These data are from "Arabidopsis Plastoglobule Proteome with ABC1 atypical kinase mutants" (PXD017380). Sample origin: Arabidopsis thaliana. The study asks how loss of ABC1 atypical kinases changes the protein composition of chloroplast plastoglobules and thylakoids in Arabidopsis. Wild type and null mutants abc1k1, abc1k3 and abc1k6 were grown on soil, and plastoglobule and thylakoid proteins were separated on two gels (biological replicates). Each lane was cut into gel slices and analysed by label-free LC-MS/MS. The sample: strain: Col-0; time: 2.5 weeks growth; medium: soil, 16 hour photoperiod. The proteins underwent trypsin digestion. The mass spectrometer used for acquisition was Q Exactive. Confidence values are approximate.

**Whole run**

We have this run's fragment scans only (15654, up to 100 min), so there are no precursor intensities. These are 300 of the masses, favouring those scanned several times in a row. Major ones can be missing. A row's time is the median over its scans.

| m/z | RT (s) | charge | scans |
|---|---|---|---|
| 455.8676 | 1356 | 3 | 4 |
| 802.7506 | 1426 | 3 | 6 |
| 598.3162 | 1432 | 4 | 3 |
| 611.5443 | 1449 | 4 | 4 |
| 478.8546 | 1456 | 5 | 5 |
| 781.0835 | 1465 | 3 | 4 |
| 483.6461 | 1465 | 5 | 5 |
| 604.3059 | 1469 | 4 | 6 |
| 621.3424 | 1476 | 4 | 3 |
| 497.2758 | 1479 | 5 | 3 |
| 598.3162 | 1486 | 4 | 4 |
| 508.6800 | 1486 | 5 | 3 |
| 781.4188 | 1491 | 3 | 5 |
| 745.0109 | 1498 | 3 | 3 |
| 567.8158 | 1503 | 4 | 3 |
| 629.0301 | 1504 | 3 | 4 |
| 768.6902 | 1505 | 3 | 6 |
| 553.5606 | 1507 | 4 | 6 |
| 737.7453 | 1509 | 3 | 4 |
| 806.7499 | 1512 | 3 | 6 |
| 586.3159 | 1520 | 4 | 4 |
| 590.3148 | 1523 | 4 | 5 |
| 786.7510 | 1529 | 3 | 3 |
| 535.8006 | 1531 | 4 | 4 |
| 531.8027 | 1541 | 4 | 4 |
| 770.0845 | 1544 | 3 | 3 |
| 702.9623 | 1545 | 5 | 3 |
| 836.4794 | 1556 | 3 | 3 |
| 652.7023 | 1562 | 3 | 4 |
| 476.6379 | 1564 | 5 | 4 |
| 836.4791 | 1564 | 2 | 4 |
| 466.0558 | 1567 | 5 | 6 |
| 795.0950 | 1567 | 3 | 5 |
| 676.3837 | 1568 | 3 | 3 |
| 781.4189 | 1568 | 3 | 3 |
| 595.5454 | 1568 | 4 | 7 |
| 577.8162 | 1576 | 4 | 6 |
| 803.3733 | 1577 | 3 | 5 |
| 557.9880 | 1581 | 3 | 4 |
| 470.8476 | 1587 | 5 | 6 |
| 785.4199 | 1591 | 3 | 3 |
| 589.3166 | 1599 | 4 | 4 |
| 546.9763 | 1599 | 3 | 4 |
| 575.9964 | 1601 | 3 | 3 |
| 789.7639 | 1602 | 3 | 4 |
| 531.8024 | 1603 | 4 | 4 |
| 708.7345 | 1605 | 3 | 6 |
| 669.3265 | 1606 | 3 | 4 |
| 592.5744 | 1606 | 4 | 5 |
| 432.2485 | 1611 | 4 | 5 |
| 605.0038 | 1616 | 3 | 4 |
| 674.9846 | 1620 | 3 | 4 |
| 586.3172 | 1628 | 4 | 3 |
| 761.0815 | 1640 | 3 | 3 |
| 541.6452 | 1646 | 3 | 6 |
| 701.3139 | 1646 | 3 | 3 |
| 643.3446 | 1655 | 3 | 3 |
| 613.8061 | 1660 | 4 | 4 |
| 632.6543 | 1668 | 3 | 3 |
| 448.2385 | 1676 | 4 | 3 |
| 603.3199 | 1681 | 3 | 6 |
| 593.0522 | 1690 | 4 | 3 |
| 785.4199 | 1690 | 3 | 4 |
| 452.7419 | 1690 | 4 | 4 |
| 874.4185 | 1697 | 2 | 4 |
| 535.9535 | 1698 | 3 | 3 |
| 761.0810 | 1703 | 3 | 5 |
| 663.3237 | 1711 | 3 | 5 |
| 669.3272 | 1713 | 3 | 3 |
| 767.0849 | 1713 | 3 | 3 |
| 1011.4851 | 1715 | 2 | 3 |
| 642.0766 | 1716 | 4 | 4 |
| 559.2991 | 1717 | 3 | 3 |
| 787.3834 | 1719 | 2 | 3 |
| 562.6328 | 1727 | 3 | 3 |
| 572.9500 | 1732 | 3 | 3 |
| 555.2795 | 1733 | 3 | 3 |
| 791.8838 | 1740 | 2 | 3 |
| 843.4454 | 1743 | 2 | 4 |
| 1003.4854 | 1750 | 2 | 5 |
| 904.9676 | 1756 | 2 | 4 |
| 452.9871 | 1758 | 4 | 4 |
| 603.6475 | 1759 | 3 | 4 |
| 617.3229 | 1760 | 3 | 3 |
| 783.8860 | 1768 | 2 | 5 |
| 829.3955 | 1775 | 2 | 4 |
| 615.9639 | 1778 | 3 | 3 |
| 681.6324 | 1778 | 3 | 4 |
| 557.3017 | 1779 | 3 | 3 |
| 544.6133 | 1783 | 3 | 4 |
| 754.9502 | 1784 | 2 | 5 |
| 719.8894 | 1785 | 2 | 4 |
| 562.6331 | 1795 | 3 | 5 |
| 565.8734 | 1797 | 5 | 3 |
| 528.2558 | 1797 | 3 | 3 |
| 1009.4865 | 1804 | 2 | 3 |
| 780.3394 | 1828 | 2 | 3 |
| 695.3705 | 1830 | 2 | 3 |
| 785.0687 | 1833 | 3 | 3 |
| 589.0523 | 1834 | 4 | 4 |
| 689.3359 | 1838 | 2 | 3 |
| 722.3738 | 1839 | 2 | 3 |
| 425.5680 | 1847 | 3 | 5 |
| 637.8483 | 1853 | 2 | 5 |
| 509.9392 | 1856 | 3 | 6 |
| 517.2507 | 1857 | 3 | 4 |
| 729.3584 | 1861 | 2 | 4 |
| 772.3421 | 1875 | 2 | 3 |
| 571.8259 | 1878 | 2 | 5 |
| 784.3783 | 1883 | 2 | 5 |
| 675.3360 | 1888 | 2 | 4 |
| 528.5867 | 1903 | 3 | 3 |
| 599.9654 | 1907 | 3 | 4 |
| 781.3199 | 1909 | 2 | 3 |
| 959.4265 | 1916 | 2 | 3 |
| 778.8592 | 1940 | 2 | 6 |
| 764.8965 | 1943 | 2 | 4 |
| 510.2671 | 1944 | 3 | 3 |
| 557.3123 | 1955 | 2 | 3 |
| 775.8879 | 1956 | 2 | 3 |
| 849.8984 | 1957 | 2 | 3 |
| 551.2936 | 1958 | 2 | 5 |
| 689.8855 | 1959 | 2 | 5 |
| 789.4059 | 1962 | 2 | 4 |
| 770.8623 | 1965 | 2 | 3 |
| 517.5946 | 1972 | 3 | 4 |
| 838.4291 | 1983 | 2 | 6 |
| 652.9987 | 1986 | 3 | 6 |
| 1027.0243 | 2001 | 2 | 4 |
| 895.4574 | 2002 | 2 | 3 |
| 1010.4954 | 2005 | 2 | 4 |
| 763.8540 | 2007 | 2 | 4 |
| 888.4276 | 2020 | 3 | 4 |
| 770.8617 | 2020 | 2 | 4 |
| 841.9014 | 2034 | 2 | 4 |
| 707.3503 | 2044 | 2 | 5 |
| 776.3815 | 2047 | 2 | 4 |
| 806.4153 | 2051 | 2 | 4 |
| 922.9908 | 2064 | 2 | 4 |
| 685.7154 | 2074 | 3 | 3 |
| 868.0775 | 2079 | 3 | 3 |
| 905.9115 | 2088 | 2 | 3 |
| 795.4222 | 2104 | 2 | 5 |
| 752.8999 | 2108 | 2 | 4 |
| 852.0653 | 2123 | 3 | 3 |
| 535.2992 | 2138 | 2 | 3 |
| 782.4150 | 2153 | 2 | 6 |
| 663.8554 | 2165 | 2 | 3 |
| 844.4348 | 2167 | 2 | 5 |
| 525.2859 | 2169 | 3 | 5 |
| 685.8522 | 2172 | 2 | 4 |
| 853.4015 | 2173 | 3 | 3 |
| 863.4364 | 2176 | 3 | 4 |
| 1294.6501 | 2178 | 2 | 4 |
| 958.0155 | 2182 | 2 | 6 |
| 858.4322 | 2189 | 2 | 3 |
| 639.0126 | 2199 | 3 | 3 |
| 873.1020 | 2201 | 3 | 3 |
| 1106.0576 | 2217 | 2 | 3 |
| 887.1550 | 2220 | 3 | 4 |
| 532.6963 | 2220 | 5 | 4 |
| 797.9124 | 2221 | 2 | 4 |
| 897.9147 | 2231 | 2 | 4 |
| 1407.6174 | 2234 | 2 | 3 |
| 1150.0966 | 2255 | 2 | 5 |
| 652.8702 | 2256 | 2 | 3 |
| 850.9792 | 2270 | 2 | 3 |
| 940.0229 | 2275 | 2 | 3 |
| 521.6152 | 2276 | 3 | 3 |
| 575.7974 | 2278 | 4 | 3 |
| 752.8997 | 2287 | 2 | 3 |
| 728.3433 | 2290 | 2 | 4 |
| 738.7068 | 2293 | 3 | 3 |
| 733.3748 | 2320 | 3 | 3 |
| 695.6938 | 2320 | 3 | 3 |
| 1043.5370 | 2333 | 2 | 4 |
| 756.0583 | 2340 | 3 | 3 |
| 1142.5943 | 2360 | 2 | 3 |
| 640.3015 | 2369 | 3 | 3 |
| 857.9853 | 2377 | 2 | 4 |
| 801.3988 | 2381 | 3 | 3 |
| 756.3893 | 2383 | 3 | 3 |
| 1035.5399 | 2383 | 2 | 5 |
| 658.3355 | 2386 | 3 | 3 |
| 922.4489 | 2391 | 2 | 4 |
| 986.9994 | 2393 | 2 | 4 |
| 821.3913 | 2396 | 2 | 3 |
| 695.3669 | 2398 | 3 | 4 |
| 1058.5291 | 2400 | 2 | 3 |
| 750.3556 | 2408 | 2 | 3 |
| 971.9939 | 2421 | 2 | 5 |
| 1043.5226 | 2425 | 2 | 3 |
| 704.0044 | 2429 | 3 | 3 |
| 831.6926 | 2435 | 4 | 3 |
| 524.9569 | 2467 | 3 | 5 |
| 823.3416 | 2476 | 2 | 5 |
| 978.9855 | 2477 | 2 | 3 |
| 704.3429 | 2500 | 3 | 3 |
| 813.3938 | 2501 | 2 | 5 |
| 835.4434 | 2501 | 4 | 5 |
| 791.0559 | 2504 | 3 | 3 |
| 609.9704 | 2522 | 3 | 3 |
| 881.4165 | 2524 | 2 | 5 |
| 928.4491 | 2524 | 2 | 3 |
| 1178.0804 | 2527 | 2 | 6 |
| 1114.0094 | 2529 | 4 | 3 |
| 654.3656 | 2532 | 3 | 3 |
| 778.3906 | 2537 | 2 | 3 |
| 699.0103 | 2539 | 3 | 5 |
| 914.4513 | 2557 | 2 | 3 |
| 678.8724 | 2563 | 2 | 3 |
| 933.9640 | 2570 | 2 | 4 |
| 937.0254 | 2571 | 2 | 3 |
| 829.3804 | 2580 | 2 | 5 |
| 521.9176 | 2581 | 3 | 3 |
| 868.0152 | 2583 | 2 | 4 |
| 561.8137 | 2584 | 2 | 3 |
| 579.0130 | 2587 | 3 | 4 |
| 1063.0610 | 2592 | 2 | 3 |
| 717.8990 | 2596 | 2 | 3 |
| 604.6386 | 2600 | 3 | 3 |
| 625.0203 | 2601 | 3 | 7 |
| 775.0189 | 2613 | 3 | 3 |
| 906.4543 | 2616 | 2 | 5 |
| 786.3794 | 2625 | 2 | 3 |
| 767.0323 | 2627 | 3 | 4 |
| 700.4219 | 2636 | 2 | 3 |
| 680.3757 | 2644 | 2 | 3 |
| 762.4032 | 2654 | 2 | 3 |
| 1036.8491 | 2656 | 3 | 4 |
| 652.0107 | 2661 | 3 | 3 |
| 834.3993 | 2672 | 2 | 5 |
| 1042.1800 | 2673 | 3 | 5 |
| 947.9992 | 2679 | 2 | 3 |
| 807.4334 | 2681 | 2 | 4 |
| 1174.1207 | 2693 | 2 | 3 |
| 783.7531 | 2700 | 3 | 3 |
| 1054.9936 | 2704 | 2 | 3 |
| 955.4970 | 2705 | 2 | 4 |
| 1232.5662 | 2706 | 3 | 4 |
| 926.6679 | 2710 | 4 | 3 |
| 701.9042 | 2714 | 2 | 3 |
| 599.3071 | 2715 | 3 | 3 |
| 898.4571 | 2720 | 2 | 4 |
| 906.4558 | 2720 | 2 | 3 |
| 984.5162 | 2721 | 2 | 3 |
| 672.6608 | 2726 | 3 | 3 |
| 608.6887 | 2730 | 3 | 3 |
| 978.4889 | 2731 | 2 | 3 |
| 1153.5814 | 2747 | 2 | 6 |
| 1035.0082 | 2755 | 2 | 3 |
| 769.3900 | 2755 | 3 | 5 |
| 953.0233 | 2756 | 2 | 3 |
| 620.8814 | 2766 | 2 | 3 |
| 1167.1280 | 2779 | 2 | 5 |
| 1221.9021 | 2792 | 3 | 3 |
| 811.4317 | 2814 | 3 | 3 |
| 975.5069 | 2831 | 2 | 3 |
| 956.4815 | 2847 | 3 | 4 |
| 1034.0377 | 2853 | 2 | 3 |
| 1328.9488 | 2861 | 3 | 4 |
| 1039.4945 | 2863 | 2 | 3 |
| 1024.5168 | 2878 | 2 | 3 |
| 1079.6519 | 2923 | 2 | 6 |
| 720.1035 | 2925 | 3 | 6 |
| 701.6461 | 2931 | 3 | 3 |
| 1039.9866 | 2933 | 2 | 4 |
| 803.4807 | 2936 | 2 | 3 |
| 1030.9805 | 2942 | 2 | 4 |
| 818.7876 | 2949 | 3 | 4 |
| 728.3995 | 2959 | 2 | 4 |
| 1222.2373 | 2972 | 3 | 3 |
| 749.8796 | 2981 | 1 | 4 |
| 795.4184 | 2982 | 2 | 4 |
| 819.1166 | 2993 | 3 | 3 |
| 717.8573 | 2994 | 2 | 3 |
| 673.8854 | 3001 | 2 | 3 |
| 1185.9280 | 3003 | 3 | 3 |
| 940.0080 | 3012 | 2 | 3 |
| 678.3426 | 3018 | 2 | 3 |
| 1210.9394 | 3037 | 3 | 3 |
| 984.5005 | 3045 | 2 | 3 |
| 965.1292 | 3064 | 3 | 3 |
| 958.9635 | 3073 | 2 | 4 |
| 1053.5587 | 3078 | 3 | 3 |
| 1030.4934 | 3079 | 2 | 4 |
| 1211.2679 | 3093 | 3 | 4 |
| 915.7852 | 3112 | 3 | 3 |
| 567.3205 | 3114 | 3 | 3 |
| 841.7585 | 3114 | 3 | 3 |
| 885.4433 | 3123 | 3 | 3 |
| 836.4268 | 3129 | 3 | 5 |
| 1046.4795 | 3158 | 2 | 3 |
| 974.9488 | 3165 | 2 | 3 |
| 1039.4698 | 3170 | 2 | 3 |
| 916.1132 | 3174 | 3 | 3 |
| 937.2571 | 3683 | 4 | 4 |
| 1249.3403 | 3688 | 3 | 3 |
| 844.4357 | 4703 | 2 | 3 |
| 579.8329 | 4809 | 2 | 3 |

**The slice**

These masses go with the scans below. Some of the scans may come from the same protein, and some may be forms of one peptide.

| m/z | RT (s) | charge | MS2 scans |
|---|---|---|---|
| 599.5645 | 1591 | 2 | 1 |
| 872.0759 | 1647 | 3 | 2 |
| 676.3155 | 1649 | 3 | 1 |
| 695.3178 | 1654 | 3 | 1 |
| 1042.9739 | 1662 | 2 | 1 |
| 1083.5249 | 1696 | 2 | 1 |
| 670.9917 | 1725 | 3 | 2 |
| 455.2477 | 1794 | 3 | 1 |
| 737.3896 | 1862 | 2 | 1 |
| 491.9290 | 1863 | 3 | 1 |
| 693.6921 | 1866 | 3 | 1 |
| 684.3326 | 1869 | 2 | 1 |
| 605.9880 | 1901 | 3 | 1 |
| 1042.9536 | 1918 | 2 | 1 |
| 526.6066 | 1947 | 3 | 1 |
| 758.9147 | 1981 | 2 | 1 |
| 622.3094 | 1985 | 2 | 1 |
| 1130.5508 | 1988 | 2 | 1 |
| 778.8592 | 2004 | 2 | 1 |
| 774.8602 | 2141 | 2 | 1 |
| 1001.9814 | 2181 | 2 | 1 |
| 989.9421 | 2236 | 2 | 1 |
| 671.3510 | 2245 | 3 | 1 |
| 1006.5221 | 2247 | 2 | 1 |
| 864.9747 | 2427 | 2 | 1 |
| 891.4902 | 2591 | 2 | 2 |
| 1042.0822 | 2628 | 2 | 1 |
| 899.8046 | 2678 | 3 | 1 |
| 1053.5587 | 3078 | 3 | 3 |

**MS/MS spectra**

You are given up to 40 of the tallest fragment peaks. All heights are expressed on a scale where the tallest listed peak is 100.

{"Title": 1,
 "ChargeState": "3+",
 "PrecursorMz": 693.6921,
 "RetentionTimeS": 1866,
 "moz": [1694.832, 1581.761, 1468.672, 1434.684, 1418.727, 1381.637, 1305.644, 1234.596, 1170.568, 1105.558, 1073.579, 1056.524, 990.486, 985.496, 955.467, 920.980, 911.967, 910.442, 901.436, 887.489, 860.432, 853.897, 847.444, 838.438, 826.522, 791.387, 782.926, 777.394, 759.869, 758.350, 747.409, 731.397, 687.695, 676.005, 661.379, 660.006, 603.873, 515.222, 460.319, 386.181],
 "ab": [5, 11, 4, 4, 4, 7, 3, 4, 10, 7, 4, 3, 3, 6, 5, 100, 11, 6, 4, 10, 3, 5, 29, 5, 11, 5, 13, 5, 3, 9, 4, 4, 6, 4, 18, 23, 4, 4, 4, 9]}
Proposed peptides:
  THFEAGDDRAKEYVSLLK (confidence 99%)
Source protein: Photosystem I reaction center subunit V, chloroplastic (PSAG, Q9S7N7)
Assignments:
m/z 460.32: y4+
m/z 603.87: y10++
m/z 661.38: y11++
m/z 747.41: y13++
m/z 782.93: y14++
m/z 847.44: y15++
m/z 920.98: y16++
m/z 660.01: y17+++
m/z 386.18: b3+
m/z 515.22: b4+
m/z 853.90: b15++
m/z 910.44: b16++
m/z 838.44: y15-H2O++
m/z 911.97: y16-H2O++
m/z 901.44: b16-H2O++
m/z 687.70: p-H2O+++

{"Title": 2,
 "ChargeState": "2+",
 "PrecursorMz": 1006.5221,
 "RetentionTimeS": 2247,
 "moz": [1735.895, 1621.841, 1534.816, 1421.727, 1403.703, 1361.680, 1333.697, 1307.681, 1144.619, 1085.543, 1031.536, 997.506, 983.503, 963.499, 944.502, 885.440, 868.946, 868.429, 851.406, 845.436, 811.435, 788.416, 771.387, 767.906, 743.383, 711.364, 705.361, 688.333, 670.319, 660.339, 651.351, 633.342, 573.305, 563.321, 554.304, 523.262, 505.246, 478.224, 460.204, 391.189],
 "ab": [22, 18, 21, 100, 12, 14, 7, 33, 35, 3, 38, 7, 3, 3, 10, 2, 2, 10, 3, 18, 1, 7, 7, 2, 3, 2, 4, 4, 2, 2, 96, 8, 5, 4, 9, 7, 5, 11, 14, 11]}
Proposed peptides:
  YLNSINYLSVGHPPFYK (confidence 99%)
Source protein: NAD(P)H-quinone oxidoreductase subunit O, chloroplastic (ndhO, Q9S829)
Assignments:
m/z 554.30: y4+
m/z 651.35: y5+
m/z 788.42: y6+
m/z 845.44: y7+
m/z 944.50: y8+
m/z 1031.54: y9+
m/z 1144.62: y10+
m/z 1307.68: y11+
m/z 1421.73: y12+
m/z 711.36: y12++
m/z 1534.82: y13+
m/z 767.91: y13++
m/z 1621.84: y14+
m/z 811.44: y14++
m/z 1735.90: y15+
m/z 478.22: b4+
m/z 705.36: b6+
m/z 868.43: b7+
m/z 1361.68: b12+
m/z 771.39: y6-NH3+
m/z 1403.70: y12-H2O+
m/z 573.31: b5-H2O+
m/z 688.33: b6-NH3+
m/z 851.41: b7-NH3+
m/z 963.50: b8-H2O+
m/z 1333.70: a12+
m/z 997.51: p-H2O++
m/z 505.25: internal-PPFY

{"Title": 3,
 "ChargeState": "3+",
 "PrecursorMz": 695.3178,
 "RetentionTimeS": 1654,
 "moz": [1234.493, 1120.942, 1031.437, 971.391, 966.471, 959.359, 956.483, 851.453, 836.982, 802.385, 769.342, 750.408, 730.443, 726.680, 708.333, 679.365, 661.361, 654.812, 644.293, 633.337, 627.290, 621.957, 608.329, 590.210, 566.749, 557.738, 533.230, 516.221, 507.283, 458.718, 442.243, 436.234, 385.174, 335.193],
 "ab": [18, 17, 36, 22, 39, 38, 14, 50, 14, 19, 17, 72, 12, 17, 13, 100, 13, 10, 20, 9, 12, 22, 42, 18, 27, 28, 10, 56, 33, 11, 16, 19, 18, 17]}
Proposed peptides:
  SDPTKDPDDFDTAATATTSK (confidence 99%)
Source protein: Outer envelope membrane protein 7 (OEP7, Q9SVC4)
Assignments:
m/z 335.19: y3+
m/z 436.23: y4+
m/z 507.28: y5+
m/z 608.33: y6+
m/z 679.37: y7+
m/z 750.41: y8+
m/z 851.45: y9+
m/z 966.47: y10+
m/z 644.29: b6+
m/z 971.39: b9+
m/z 661.36: y7-H2O+
m/z 769.34: y15-H2O++
m/z 590.21: internal-PDDFD

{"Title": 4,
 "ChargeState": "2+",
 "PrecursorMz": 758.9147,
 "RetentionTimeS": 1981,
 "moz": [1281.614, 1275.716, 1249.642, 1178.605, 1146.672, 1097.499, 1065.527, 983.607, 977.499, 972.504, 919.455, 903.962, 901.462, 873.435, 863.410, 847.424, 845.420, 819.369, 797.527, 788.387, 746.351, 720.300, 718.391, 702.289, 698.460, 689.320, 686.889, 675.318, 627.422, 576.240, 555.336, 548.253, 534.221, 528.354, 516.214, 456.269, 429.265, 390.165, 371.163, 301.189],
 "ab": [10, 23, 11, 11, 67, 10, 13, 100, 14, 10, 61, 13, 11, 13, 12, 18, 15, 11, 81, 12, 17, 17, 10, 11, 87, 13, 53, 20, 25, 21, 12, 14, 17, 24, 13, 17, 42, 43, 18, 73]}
Proposed peptides:
  GSPEYWVAVVKPGK (confidence 99%)
Source protein: Large ribosomal subunit protein uL16c (rpl16, P56793)
Assignments:
m/z 301.19: y3+
m/z 528.35: y5+
m/z 627.42: y6+
m/z 698.46: y7+
m/z 797.53: y8+
m/z 983.61: y9+
m/z 1146.67: y10+
m/z 1275.72: y11+
m/z 686.89: y12++
m/z 534.22: b5+
m/z 720.30: b6+
m/z 819.37: b7+
m/z 516.21: b5-H2O+
m/z 702.29: b6-H2O+
m/z 390.17: internal-PEY
m/z 675.32: internal-PEYWV
m/z 746.35: internal-PEYWVA

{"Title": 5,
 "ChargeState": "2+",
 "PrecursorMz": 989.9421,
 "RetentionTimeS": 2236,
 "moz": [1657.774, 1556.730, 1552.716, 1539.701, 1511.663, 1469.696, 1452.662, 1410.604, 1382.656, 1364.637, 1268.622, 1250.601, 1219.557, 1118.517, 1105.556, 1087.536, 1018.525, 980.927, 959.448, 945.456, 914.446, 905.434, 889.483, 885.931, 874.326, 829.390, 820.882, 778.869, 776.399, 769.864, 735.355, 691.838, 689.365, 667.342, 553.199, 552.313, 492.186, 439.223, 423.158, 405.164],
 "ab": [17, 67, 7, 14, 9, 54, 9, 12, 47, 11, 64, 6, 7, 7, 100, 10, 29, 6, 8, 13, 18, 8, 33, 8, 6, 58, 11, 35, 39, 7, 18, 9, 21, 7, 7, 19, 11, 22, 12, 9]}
Proposed peptides:
  C[+47.9847]GLTSSNYSELSHLYEK (confidence 90%)
Source protein: Phospholipid hydroperoxide glutathione peroxidase 1, chloroplastic (GPX1, P52032)
Assignments:
m/z 439.22: y3+
m/z 552.31: y4+
m/z 689.37: y5+
m/z 776.40: y6+
m/z 889.48: y7+
m/z 1018.53: y8+
m/z 1105.56: y9+
m/z 1268.62: y10+
m/z 1382.66: y11+
m/z 691.84: y11++
m/z 1469.70: y12+
m/z 735.36: y12++
m/z 1556.73: y13+
m/z 778.87: y13++
m/z 1657.77: y14+
m/z 829.39: y14++
m/z 885.93: y15++
m/z 914.45: y16++
m/z 423.16: b4+
m/z 874.33: b8+
m/z 1087.54: y9-H2O+
m/z 1250.60: y10-H2O+
m/z 1364.64: y11-H2O+
m/z 1452.66: y12-NH3+
m/z 1539.70: y13-NH3+
m/z 769.86: y13-H2O++
m/z 820.88: y14-NH3++
m/z 905.43: y16-H2O++
m/z 980.93: p-H2O++

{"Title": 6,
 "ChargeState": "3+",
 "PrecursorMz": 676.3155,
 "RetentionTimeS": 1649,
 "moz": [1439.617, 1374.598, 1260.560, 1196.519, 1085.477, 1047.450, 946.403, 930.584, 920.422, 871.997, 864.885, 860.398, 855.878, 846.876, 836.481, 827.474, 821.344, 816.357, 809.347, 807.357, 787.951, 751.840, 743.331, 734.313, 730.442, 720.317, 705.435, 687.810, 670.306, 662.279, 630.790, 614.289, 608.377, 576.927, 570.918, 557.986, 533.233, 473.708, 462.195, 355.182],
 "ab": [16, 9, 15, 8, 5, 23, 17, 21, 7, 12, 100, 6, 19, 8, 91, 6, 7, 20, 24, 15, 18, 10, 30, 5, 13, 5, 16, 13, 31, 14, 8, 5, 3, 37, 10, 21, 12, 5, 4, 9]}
Proposed peptides:
  QGLPEQNGK[+27.9949]THFEAGDDR (confidence 85%)
  other (confidence 15%)
Source protein: Photosystem I reaction center subunit V, chloroplastic (PSAG, Q9S7N7)
Assignments:
m/z 462.20: y4+
m/z 533.23: y5+
m/z 662.28: y6+
m/z 809.35: y7+
m/z 946.40: y8+
m/z 473.71: y8++
m/z 1047.45: y9+
m/z 1260.56: y11+
m/z 630.79: y11++
m/z 1374.60: y12+
m/z 687.81: y12++
m/z 751.84: y13++
m/z 816.36: y14++
m/z 864.89: y15++
m/z 576.93: y15+++
m/z 743.33: y13-NH3++
m/z 855.88: y15-H2O++
m/z 807.36: b8-NH3+
m/z 860.40: b16-H2O++
m/z 670.31: p-H2O+++

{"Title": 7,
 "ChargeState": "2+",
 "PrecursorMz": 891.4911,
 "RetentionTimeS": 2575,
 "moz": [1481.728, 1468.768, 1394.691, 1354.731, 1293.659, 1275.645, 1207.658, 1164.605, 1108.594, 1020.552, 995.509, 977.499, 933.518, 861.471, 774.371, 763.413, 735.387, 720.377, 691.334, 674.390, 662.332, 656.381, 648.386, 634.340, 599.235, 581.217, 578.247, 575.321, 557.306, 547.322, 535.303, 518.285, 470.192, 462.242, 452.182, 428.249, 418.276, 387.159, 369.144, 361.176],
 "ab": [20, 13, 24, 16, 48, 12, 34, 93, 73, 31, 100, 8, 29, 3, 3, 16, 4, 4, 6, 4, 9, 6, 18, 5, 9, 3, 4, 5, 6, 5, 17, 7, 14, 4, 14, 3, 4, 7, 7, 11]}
Proposed peptides:
  LTVNFVLPYTSELTGK (confidence 90%)
Source protein: ATP synthase subunit delta', mitochondrial (At5g47030, Q96252)
Assignments:
m/z 634.34: y6+
m/z 735.39: y7+
m/z 995.51: y9+
m/z 1108.59: y10+
m/z 1207.66: y11+
m/z 1354.73: y12+
m/z 1468.77: y13+
m/z 428.25: b4+
m/z 575.32: b5+
m/z 674.39: b6+
m/z 977.50: y9-H2O+
m/z 557.31: b5-H2O+
m/z 656.38: b6-H2O+
m/z 547.32: a5+
m/z 578.25: internal-PYTSE
m/z 691.33: internal-PYTSEL

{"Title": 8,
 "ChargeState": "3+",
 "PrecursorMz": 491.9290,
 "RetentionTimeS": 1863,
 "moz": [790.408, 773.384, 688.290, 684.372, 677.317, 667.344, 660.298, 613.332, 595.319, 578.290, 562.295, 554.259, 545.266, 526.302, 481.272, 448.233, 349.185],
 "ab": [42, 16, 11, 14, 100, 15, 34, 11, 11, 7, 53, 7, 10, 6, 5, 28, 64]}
Proposed peptides:
  IGQLNSAIDNVSSR (confidence 90%)
Source protein: hypothetical protein (AT9943_LOCUS19327, A0A7G2FF25)
Assignments:
m/z 349.19: y3+
m/z 562.30: y5+
m/z 677.32: y6+
m/z 790.41: y7+
m/z 526.30: b5+
m/z 613.33: b6+
m/z 684.37: b7+
m/z 545.27: y5-NH3+
m/z 660.30: y6-NH3+
m/z 773.38: y7-NH3+
m/z 595.32: b6-H2O+
m/z 667.34: b7-NH3+

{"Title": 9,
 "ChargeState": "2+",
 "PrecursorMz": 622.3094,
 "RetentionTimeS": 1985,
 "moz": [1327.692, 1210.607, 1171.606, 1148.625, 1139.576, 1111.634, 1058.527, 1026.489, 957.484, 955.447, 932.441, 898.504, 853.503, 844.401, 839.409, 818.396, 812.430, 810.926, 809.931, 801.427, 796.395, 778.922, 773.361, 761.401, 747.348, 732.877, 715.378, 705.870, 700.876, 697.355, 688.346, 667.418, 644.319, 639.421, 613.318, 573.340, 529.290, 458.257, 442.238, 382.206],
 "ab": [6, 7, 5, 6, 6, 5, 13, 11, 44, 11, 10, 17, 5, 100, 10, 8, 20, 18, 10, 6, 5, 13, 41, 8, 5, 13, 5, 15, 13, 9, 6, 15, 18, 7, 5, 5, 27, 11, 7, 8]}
Proposed peptides:
  GGATLAEDAPWR (confidence 99%)
Source protein: hypothetical protein (At2g36835, A0A178VTC0)
Assignments:
m/z 458.26: y3+
m/z 529.29: y4+
m/z 644.32: y5+
m/z 773.36: y6+
m/z 844.40: y7+
m/z 957.48: y8+
m/z 1058.53: y9+
m/z 382.21: b5-H2O+

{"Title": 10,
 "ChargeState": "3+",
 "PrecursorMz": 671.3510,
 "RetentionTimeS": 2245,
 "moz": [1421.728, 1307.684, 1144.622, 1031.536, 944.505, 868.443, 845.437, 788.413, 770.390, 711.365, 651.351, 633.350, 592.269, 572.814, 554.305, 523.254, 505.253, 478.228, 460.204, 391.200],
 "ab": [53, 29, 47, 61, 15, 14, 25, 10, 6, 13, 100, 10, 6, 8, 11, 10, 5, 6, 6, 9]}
The same neutral mass as scan 2, in a different charge state and at about the same time. The peaks in common include scan 2's y6+, y7+, y8+, y9+, y10+, y11+, y12+ and y12++.
Proposed peptides:
  YLNSINYLSVGHPPFYK (confidence 99%)
Source protein: NAD(P)H-quinone oxidoreductase subunit O, chloroplastic (ndhO, Q9S829)
Assignments:
m/z 554.31: y4+
m/z 651.35: y5+
m/z 788.41: y6+
m/z 845.44: y7+
m/z 944.51: y8+
m/z 1031.54: y9+
m/z 1144.62: y10+
m/z 572.81: y10++
m/z 1307.68: y11+
m/z 1421.73: y12+
m/z 711.37: y12++
m/z 868.44: y15++
m/z 391.20: b3+
m/z 478.23: b4+

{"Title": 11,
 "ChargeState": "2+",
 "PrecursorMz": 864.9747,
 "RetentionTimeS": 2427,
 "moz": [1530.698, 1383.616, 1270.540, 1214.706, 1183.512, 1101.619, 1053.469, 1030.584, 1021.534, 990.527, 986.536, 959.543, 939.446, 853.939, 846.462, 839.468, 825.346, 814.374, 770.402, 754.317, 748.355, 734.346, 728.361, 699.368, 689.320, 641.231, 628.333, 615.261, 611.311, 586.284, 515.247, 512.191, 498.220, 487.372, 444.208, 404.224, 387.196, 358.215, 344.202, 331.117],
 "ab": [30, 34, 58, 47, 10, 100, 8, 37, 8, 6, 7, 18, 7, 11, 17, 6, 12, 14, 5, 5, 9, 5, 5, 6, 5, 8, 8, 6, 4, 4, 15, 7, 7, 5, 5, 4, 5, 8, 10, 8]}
Proposed peptides:
  ENVTAALAGDNLRTRK (confidence 90%)
Source protein: hypothetical protein (AT9943_LOCUS18305, A0A7G2F8B0)
Assignments:
m/z 959.54: y8+
m/z 1030.58: y9+
m/z 1214.71: y11+
m/z 444.21: b4+
m/z 515.25: b5+
m/z 586.28: b6+
m/z 699.37: b7+
m/z 770.40: b8+
m/z 498.22: b5-NH3+

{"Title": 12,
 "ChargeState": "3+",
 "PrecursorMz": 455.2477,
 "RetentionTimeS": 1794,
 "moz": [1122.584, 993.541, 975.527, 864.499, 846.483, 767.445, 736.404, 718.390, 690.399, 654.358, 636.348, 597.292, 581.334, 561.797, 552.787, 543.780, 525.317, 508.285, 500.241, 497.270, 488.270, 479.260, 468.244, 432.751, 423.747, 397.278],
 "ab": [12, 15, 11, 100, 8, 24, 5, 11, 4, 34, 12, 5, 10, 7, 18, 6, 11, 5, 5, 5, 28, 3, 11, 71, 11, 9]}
Proposed peptides:
  AGLEEPLEQIHK (confidence 99%)
Source protein: Small ribosomal subunit protein uS10z/uS10x (RPS20A, P49200)
Assignments:
m/z 525.32: y4+
m/z 654.36: y5+
m/z 767.45: y6+
m/z 864.50: y7+
m/z 432.75: y7++
m/z 993.54: y8+
m/z 497.27: y8++
m/z 1122.58: y9+
m/z 561.80: y9++
m/z 500.24: b5+
m/z 597.29: b6+
m/z 508.29: y4-NH3+
m/z 636.35: y5-H2O+
m/z 846.48: y7-H2O+
m/z 423.75: y7-H2O++
m/z 975.53: y8-H2O+
m/z 488.27: y8-H2O++
m/z 552.79: y9-H2O++
m/z 468.24: internal-PLEQ
m/z 581.33: internal-PLEQI
m/z 718.39: internal-PLEQIH

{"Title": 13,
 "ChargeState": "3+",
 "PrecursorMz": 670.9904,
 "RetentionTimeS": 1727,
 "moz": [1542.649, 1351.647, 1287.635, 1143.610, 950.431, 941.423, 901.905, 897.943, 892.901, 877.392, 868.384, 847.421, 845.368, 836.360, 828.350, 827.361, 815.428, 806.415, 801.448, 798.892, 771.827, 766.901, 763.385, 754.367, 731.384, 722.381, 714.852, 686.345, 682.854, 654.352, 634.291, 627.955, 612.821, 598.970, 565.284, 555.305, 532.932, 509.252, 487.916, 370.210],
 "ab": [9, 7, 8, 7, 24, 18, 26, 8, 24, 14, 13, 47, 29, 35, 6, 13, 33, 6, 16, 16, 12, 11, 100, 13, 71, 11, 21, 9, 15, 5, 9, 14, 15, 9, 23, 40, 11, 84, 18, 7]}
Proposed peptides:
  SETPAPGM[+15.9949]N[+0.9840]GAIEVPRPDR (confidence 95%)
Source protein: hypothetical protein (AT9943_LOCUS14073, A0A7G2EYR4)
Assignments:
m/z 370.21: y6++
m/z 555.31: y10++
m/z 612.82: y11++
m/z 686.35: y12++
m/z 714.85: y13++
m/z 763.39: y14++
m/z 798.89: y15++
m/z 847.42: y16++
m/z 565.28: y16+++
m/z 897.94: y17++
m/z 598.97: y17+++
m/z 722.38: y6-NH3+
m/z 682.85: y13-CH4SO++
m/z 754.37: y14-H2O++

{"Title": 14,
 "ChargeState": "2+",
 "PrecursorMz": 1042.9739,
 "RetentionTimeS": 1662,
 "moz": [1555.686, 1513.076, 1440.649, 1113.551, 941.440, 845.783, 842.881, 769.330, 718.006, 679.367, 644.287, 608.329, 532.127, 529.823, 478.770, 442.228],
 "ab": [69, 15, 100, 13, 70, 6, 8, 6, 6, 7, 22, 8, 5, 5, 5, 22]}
Proposed peptides:
  SDPTKDPDDFDTAATATTSK selected as M+1 (confidence 90%)
Source protein: Outer envelope membrane protein 7 (OEP7, Q9SVC4)
Assignments:
m/z 608.33: y6+
m/z 679.37: y7+
m/z 1113.55: y11+
m/z 1440.65: y14+
m/z 1555.69: y15+
m/z 941.44: y18++
m/z 644.29: b6+

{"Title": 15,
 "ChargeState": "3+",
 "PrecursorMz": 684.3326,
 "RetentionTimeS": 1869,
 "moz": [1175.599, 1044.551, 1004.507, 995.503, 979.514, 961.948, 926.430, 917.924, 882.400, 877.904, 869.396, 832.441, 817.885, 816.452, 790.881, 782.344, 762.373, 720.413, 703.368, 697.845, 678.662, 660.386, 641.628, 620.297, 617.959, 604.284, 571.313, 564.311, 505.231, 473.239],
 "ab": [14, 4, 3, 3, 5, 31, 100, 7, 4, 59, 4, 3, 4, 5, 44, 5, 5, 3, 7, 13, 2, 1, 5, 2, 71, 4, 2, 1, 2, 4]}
Proposed peptides:
  KAPC[+71.0371]GEGTNTWDRFELR (confidence 90%)
Source protein: Small ribosomal subunit protein uS10z/uS10x (RPS20A, P49200) (or a close relative)
Assignments:
m/z 564.31: y4+
m/z 720.41: y5+
m/z 697.85: y11++
m/z 762.37: y12++
m/z 790.88: y13++
m/z 877.90: y14++
m/z 926.43: y15++
m/z 617.96: y15+++
m/z 961.95: y16++
m/z 817.89: b14++
m/z 882.40: b15++
m/z 1004.51: y7-NH3+
m/z 869.40: y14-NH3++
m/z 917.92: y15-NH3++
m/z 678.66: p-NH3+++

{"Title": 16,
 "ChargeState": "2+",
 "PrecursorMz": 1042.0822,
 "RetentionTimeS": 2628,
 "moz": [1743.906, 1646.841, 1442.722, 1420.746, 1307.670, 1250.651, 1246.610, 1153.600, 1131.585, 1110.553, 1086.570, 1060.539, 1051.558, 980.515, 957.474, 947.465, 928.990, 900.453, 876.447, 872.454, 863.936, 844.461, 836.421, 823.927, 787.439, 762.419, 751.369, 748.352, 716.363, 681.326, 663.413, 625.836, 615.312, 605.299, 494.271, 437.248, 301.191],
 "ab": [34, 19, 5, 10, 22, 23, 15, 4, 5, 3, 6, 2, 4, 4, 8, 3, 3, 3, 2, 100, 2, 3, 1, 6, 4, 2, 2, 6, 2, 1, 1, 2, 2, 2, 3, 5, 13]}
Proposed peptides:
  IIIPPELGPPVGPSTFFSSK (confidence 99%)
Source protein: Peptidyl-prolyl cis-trans isomerase FKBP20-2, chloroplastic (FKBP20-2, Q0WRJ7)
Assignments:
m/z 615.31: y5+
m/z 716.36: y6+
m/z 900.45: y8+
m/z 957.47: y9+
m/z 1153.60: y11+
m/z 1250.65: y12+
m/z 625.84: y12++
m/z 1307.67: y13+
m/z 1420.75: y14+
m/z 1646.84: y16+
m/z 823.93: y16++
m/z 1743.91: y17+
m/z 872.45: y17++
m/z 928.99: y18++
m/z 663.41: b6+
m/z 863.94: y17-NH3++

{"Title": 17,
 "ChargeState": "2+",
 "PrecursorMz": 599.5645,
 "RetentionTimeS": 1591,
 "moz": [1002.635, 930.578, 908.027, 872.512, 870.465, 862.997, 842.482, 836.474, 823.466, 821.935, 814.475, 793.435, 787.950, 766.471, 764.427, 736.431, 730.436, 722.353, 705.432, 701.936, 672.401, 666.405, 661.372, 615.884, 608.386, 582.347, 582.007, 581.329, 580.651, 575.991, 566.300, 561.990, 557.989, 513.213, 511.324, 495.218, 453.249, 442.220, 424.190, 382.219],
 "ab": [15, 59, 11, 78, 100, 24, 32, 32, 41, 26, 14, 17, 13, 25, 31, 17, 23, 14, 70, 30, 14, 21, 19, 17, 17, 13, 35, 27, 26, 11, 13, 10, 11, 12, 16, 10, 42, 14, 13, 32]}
Proposed peptides: no confident match

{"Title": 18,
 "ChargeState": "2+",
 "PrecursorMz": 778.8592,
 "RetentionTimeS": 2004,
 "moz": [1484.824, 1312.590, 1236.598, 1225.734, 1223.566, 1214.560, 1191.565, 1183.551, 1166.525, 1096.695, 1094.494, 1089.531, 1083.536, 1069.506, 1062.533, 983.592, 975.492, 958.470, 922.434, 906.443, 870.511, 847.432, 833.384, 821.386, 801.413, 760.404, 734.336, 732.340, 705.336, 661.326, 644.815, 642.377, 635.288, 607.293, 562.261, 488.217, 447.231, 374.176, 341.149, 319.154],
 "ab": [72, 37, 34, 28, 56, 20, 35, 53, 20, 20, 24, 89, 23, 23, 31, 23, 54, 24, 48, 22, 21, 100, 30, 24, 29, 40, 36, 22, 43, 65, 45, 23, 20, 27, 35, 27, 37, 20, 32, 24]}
Proposed peptides:
  FPENFTSC[+57.0215]QDLAK (confidence 75%)
  other (confidence 25%)
Assignments:
m/z 821.39: y7+
m/z 922.43: y8+
m/z 1069.51: y9+
m/z 1183.55: y10+
m/z 1312.59: y11+
m/z 705.34: y12++
m/z 374.18: b3+
m/z 488.22: b4+
m/z 635.29: b5+
m/z 1166.53: y10-NH3+
m/z 607.29: a5+
m/z 341.15: internal-PEN

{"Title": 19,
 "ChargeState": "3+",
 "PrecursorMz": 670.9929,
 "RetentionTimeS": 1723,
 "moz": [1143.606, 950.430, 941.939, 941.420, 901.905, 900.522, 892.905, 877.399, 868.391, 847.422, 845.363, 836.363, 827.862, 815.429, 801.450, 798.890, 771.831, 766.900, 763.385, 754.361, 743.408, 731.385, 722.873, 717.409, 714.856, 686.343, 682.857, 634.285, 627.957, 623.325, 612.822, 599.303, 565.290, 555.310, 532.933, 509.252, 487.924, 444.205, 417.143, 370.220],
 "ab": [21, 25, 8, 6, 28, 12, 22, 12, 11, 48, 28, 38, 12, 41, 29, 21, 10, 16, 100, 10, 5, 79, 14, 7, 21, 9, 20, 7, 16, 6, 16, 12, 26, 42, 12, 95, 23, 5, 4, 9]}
Same precursor as scan 13 and at about the same time. The peaks in common include scan 13's y10++, y11++, y12++, y13++, y14++, y15++, y16++ and y16+++.
Proposed peptides:
  SETPAPGM[+15.9949]N[+0.9840]GAIEVPRPDR (confidence 90%)
Source protein: hypothetical protein (AT9943_LOCUS14073, A0A7G2EYR4)
Assignments:
m/z 370.22: y6++
m/z 555.31: y10++
m/z 612.82: y11++
m/z 686.34: y12++
m/z 714.86: y13++
m/z 763.39: y14++
m/z 798.89: y15++
m/z 847.42: y16++
m/z 565.29: y16+++
m/z 623.33: y5-NH3+
m/z 682.86: y13-CH4SO++
m/z 731.39: y14-CH4SO++
m/z 754.36: y14-H2O++
m/z 766.90: y15-CH4SO++
m/z 815.43: y16-CH4SO++
m/z 417.14: internal-PGM[+15.9949]N[+0.9840]

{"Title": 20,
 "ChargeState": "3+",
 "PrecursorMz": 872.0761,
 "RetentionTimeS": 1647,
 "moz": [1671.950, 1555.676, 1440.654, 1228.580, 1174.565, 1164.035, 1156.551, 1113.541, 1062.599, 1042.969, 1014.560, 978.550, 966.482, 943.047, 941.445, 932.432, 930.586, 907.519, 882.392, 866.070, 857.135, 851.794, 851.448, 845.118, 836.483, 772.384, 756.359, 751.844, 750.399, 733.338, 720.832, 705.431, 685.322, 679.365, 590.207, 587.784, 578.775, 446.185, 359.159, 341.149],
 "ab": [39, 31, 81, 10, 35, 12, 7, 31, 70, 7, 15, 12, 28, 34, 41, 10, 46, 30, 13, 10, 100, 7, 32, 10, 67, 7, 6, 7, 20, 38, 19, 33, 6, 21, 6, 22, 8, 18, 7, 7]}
Against scan 3, this peptide measures about 530.27 Da heavier. Recurring here: that scan's y7+, y8+, y9+ and y10+. Shifted by that mass: that scan's b6+ to 1174.57 (b11+ here).
Proposed peptides:
  SSIDKSDPTKDPDDFDTAATATTSK (confidence 90%)
Source protein: Outer envelope membrane protein 7 (OEP7, Q9SVC4)
Assignments:
m/z 679.37: y7+
m/z 750.40: y8+
m/z 851.45: y9+
m/z 966.48: y10+
m/z 1113.54: y11+
m/z 1228.58: y12+
m/z 1440.65: y14+
m/z 720.83: y14++
m/z 1555.68: y15+
m/z 941.45: y18++
m/z 1164.04: y22++
m/z 733.34: b7+
m/z 1174.57: b11+
m/z 587.78: b11++
m/z 882.39: b16++
m/z 932.43: y18-H2O++
m/z 1156.55: b11-H2O+
m/z 578.78: b11-H2O++
m/z 685.32: b13-NH3++
m/z 866.07: p-H2O+++
m/z 359.16: internal-DTAA

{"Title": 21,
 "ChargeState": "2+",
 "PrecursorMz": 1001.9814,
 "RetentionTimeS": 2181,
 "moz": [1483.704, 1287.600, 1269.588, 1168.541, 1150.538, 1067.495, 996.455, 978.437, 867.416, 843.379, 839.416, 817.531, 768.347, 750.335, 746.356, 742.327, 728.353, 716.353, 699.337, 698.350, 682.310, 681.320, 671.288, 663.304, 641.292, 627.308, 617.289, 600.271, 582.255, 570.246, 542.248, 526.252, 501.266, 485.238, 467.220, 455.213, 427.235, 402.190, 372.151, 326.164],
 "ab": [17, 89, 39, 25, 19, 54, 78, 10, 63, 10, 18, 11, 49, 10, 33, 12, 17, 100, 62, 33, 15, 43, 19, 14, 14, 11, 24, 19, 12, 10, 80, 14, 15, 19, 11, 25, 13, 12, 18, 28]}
Proposed peptides:
  NTSSLNVPVETDPEVEATT (confidence 60%)
  other (confidence 40%)
Source protein: hypothetical protein (AT9943_LOCUS19327, A0A7G2FF25), if the peptide is right
Assignments:
m/z 746.36: y7+
m/z 1287.60: y12+
m/z 617.29: b6+
m/z 716.35: b7+
m/z 1483.70: b14+
m/z 728.35: y7-H2O+
m/z 843.38: y8-H2O+
m/z 1269.59: y12-H2O+
m/z 372.15: b4-H2O+
m/z 485.24: b5-H2O+
m/z 600.27: b6-NH3+
m/z 698.35: b7-H2O+
m/z 699.34: b7-NH3+
m/z 455.21: internal-PEVE
m/z 526.25: internal-PEVEA
m/z 542.25: internal-PVETD

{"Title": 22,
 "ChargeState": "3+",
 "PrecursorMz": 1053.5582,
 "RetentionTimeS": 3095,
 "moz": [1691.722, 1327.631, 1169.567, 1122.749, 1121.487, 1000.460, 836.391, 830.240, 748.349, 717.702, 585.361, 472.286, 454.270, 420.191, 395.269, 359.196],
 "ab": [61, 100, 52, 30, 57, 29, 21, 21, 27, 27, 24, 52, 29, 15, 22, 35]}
Proposed peptides:
  ITSVAIPIALAASSLYM[+15.9949]IGTGIYNM[+15.9949]SNGIGK (confidence 60%)
  other (confidence 40%)
Source protein: COX VIIa-like protein (C24_LOCUS18713, A0A5S9XUR7), if the peptide is right
Assignments:
m/z 836.39: y8+
m/z 1169.57: y11+
m/z 1327.63: y13+
m/z 472.29: b5+
m/z 585.36: b6+
m/z 454.27: b5-H2O+
m/z 395.27: internal-AIPI

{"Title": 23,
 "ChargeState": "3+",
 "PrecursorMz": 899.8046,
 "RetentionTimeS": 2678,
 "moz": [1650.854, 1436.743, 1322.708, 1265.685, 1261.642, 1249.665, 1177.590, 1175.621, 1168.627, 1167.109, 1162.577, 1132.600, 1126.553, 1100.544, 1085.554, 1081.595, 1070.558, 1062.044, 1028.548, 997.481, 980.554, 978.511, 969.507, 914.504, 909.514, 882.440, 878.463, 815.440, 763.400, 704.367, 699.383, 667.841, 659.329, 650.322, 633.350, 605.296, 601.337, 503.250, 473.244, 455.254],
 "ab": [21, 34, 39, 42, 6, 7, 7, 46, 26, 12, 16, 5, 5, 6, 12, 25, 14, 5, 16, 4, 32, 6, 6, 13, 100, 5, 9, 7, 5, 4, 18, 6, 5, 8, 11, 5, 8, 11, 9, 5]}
Proposed peptides:
  AEFPIFDKVDVNGPSTAPIYEFLK (confidence 99%)
Source protein: Phospholipid hydroperoxide glutathione peroxidase 1, chloroplastic (GPX1, P52032)
Assignments:
m/z 699.38: y5+
m/z 909.51: y7+
m/z 455.25: y7++
m/z 980.55: y8+
m/z 1081.60: y9+
m/z 1168.63: y10+
m/z 1265.69: y11+
m/z 633.35: y11++
m/z 1322.71: y12+
m/z 1436.74: y13+
m/z 1650.85: y15+
m/z 1070.56: y19++
m/z 1175.62: y21++
m/z 1162.58: b10+
m/z 1261.64: b11+
m/z 1062.04: y19-NH3++
m/z 1167.11: y21-NH3++
m/z 473.24: internal-PIFD
m/z 503.25: internal-PIYE
m/z 601.34: internal-PIFDK
m/z 650.32: internal-PIYEF

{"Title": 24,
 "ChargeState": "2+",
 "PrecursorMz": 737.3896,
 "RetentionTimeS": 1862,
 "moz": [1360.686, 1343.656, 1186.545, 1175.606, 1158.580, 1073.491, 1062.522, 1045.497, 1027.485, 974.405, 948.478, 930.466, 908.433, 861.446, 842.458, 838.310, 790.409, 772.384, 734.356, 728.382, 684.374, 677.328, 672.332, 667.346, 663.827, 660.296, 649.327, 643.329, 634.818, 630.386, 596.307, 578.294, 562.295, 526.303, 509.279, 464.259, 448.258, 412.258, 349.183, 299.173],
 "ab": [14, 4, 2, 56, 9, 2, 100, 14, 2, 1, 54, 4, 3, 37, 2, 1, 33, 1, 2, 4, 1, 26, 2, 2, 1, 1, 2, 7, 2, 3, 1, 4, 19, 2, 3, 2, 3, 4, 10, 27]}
Same neutral mass as scan 8, at another charge and at about the same time. The peaks in common include scan 8's b5+, b7+, y3+, y5+, y6+ and y7+.
Proposed peptides:
  IGQLNSAIDNVSSR (confidence 99%)
Source protein: hypothetical protein (AT9943_LOCUS19327, A0A7G2FF25)
Assignments:
m/z 349.18: y3+
m/z 448.26: y4+
m/z 562.30: y5+
m/z 677.33: y6+
m/z 790.41: y7+
m/z 861.45: y8+
m/z 948.48: y9+
m/z 1062.52: y10+
m/z 1175.61: y11+
m/z 1360.69: y13+
m/z 299.17: b3+
m/z 412.26: b4+
m/z 526.30: b5+
m/z 684.37: b7+
m/z 660.30: y6-NH3+
m/z 930.47: y9-H2O+
m/z 1045.50: y10-NH3+
m/z 1158.58: y11-NH3+
m/z 643.33: y12-H2O++
m/z 1343.66: y13-NH3+
m/z 672.33: y13-NH3++
m/z 509.28: b5-NH3+
m/z 596.31: b6-NH3+
m/z 667.35: b7-NH3+
m/z 728.38: p-H2O++

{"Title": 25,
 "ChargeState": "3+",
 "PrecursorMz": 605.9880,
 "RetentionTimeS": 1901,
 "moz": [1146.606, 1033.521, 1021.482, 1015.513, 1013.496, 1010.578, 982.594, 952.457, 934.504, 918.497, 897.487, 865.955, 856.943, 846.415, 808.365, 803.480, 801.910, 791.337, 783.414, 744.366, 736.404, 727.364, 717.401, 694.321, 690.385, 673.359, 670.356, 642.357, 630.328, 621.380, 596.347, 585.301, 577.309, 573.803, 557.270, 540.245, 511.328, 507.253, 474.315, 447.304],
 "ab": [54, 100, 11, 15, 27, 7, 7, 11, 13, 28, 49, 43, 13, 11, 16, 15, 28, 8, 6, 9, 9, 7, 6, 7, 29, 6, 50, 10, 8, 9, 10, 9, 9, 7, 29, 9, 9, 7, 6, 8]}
Proposed peptides: not identified

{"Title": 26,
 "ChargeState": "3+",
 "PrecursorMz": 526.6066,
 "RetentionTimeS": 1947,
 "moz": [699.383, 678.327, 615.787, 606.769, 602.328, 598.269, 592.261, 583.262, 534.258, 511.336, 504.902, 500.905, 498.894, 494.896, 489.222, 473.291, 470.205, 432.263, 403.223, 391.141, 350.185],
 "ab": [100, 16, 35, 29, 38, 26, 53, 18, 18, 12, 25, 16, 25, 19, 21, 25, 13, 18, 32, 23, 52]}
Proposed peptides:
  ILYEM[+15.9949]GGVPENIAR (confidence 60%)
  other (confidence 40%)
Source protein: Large ribosomal subunit protein uL16c (rpl16, P56793), if the peptide is right
Assignments:
m/z 473.29: y4+
m/z 602.33: y5+
m/z 699.38: y6+

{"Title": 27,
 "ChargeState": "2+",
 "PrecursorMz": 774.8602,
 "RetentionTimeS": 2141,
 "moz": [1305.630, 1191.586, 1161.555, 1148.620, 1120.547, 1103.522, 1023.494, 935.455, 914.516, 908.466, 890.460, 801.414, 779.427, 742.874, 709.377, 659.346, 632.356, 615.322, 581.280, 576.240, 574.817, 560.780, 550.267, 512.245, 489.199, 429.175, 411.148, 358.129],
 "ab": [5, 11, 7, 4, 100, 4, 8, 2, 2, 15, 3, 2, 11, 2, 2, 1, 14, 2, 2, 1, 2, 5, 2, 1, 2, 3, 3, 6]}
Proposed peptides:
  ENNAPDEFPNFVR (confidence 99%)
Source protein: Peptidyl-prolyl cis-trans isomerase FKBP20-2, chloroplastic (FKBP20-2, Q0WRJ7)
Assignments:
m/z 632.36: y5+
m/z 779.43: y6+
m/z 908.47: y7+
m/z 1023.49: y8+
m/z 512.25: y8++
m/z 1120.55: y9+
m/z 560.78: y9++
m/z 1191.59: y10+
m/z 1305.63: y11+
m/z 429.18: b4+
m/z 615.32: y5-NH3+
m/z 890.46: y7-H2O+
m/z 1103.52: y9-NH3+
m/z 489.20: internal-PDEF

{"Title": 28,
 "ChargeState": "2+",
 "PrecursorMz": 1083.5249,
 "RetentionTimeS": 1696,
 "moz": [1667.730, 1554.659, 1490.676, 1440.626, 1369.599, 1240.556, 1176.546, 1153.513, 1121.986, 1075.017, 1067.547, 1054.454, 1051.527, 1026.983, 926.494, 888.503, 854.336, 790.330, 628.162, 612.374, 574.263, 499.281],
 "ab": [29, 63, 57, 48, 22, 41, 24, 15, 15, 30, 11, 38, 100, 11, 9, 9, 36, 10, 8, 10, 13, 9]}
Proposed peptides:
  IKEQLNAESVTVTDM[+15.9949]SGDGR (confidence 90%)
Source protein: Protein BOLA4, chloroplastic/mitochondrial (BOLA4, Q9LF68)
Assignments:
m/z 854.34: y8+
m/z 1054.45: y10+
m/z 1153.51: y11+
m/z 1240.56: y12+
m/z 1369.60: y13+
m/z 1440.63: y14+
m/z 1554.66: y15+
m/z 1667.73: y16+
m/z 1026.98: y19++
m/z 499.28: b4+
m/z 612.37: b5+
m/z 926.49: b8+
m/z 574.26: y6-CH4SO+
m/z 790.33: y8-CH4SO+
m/z 1176.55: y12-CH4SO+
m/z 1490.68: y15-CH4SO+
m/z 1051.53: p-CH4SO++
m/z 1075.02: p-NH3++

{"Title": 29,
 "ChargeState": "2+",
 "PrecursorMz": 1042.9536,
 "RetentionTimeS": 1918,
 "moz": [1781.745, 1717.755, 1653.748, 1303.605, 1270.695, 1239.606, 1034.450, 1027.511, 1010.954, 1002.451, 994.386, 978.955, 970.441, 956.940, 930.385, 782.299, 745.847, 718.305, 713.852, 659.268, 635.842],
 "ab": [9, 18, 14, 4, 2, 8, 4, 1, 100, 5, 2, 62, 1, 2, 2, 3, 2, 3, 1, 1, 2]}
Proposed peptides:
  [-17.0265]-QYETM[+15.9949]AVLRPDM[+15.9949]SEDER (confidence 60%)
  other (confidence 40%)
Source protein: Small ribosomal subunit protein bS6c (RPS6, Q8VY91), if the peptide is right
Assignments:
m/z 782.30: y6+
m/z 994.39: y8+
m/z 1303.61: b11+
m/z 1781.75: b15+
m/z 718.31: y6-CH4SO+
m/z 930.39: y8-CH4SO+
m/z 659.27: b6-CH4SO+
m/z 1239.61: b11-CH4SO+
m/z 1010.95: p-CH4SO++
m/z 1034.45: p-NH3++

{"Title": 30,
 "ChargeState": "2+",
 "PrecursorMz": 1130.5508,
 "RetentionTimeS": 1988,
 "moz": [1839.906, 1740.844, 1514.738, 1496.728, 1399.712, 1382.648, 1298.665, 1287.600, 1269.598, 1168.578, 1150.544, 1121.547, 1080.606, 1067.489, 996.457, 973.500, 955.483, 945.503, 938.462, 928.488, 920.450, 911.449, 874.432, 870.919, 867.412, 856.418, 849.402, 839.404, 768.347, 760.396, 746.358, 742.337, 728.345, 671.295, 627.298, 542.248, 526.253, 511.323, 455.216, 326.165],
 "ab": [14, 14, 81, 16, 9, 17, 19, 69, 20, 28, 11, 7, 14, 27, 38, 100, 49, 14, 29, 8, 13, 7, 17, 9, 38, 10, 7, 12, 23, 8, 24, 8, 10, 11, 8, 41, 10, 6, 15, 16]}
Proposed peptides:
  EKNTSSLNVPVETDPEVEATT (confidence 90%)
Source protein: hypothetical protein (AT9943_LOCUS19327, A0A7G2FF25)
Assignments:
m/z 746.36: y7+
m/z 1287.60: y12+
m/z 760.40: b7+
m/z 874.43: b8+
m/z 973.50: b9+
m/z 1298.67: b12+
m/z 1399.71: b13+
m/z 1514.74: b14+
m/z 1740.84: b16+
m/z 870.92: b16++
m/z 1839.91: b17+
m/z 920.45: b17++
m/z 728.35: y7-H2O+
m/z 1269.60: y12-H2O+
m/z 856.42: b8-H2O+
m/z 955.48: b9-H2O+
m/z 1496.73: b14-H2O+
m/z 911.45: b17-H2O++
m/z 945.50: a9+
m/z 1121.55: p-H2O++
m/z 455.22: internal-PEVE
m/z 526.25: internal-PEVEA
m/z 542.25: internal-PVETD
m/z 627.30: internal-PEVEAT

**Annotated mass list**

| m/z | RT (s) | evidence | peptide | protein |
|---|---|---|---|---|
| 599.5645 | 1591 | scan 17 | unknown | - |
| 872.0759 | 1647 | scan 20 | SSIDKSDPTKDPDDFDTAATATTSK | OEP7 |
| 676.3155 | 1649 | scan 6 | QGLPEQNGK[+27.9949]THFEAGDDR | PSAG |
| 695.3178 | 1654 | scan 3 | SDPTKDPDDFDTAATATTSK | OEP7 |
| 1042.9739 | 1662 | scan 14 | SDPTKDPDDFDTAATATTSK selected as M+1 | OEP7 |
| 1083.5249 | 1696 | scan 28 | IKEQLNAESVTVTDM[+15.9949]SGDGR | BOLA4 |
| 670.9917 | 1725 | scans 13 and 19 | SETPAPGM[+15.9949]N[+0.9840]GAIEVPRPDR | hypothetical protein (A0A7G2EYR4) |
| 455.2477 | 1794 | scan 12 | AGLEEPLEQIHK | RPS20A |
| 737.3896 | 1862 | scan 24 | IGQLNSAIDNVSSR | hypothetical protein (A0A7G2FF25) |
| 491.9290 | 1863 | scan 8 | IGQLNSAIDNVSSR | hypothetical protein (A0A7G2FF25) |
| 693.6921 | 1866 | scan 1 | THFEAGDDRAKEYVSLLK | PSAG |
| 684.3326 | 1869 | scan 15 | KAPC[+71.0371]GEGTNTWDRFELR | RPS20A (or a close relative) |
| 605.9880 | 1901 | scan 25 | unknown | - |
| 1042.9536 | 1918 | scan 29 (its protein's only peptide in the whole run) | [-17.0265]-QYETM[+15.9949]AVLRPDM[+15.9949]SEDER (uncertain) | RPS6, if the peptide is right (rests on one peptide) |
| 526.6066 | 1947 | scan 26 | ILYEM[+15.9949]GGVPENIAR (uncertain) | rpl16, if the peptide is right |
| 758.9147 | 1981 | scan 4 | GSPEYWVAVVKPGK | rpl16 |
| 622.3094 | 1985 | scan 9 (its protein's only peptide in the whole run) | GGATLAEDAPWR | hypothetical protein (A0A178VTC0) (rests on one peptide) |
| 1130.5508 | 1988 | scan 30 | EKNTSSLNVPVETDPEVEATT | hypothetical protein (A0A7G2FF25) |
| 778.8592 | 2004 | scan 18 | FPENFTSC[+57.0215]QDLAK (uncertain) | - |
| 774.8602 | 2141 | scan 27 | ENNAPDEFPNFVR | FKBP20-2 |
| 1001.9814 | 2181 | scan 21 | NTSSLNVPVETDPEVEATT (uncertain) | hypothetical protein (A0A7G2FF25), if the peptide is right |
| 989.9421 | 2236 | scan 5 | C[+47.9847]GLTSSNYSELSHLYEK | GPX1 |
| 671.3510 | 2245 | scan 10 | YLNSINYLSVGHPPFYK | ndhO |
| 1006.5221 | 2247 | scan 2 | YLNSINYLSVGHPPFYK | ndhO |
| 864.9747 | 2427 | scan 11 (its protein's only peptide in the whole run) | ENVTAALAGDNLRTRK | hypothetical protein (A0A7G2F8B0) (rests on one peptide) |
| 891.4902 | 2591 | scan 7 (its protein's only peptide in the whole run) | LTVNFVLPYTSELTGK | At5g47030 (rests on one peptide) |
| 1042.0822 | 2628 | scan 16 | IIIPPELGPPVGPSTFFSSK | FKBP20-2 |
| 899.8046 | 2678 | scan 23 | AEFPIFDKVDVNGPSTAPIYEFLK | GPX1 |
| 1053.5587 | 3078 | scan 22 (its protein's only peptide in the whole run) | ITSVAIPIALAASSLYM[+15.9949]IGTGIYNM[+15.9949]SNGIGK (uncertain) | COX VIIa-like protein (A0A5S9XUR7), if the peptide is right (rests on one peptide) |

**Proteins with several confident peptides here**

- Scans 1 and 6: 2 peptides of Photosystem I reaction center subunit V, chloroplastic (PSAG, Q9S7N7). These scans cover residues 94-120 of its 160 residues.
- Scans 3, 14 and 20: 2 peptides of Outer envelope membrane protein 7 (OEP7, Q9SVC4). These scans cover residues 37-61 of its 64 residues.
- Scans 5 and 23: 2 peptides of Phospholipid hydroperoxide glutathione peroxidase 1, chloroplastic (GPX1, P52032). These scans cover residues 111-127 and 164-187 of its 236 residues.
- Scans 8, 24 and 30: 2 peptides of hypothetical protein (AT9943_LOCUS19327, A0A7G2FF25). These scans cover residues 1386-1399 and 1404-1424 of its 1424 residues. Scan 21 may belong here too.
- Scans 12 and 15: 2 peptides of Small ribosomal subunit protein uS10z/uS10x (RPS20A, P49200). These scans cover residues 13-24 and 72-88 of its 124 residues. 1 of the peptides could also come from a close relative.
- Scans 16 and 27: 2 peptides of Peptidyl-prolyl cis-trans isomerase FKBP20-2, chloroplastic (FKBP20-2, Q0WRJ7). These scans cover residues 90-102 and 193-212 of its 242 residues.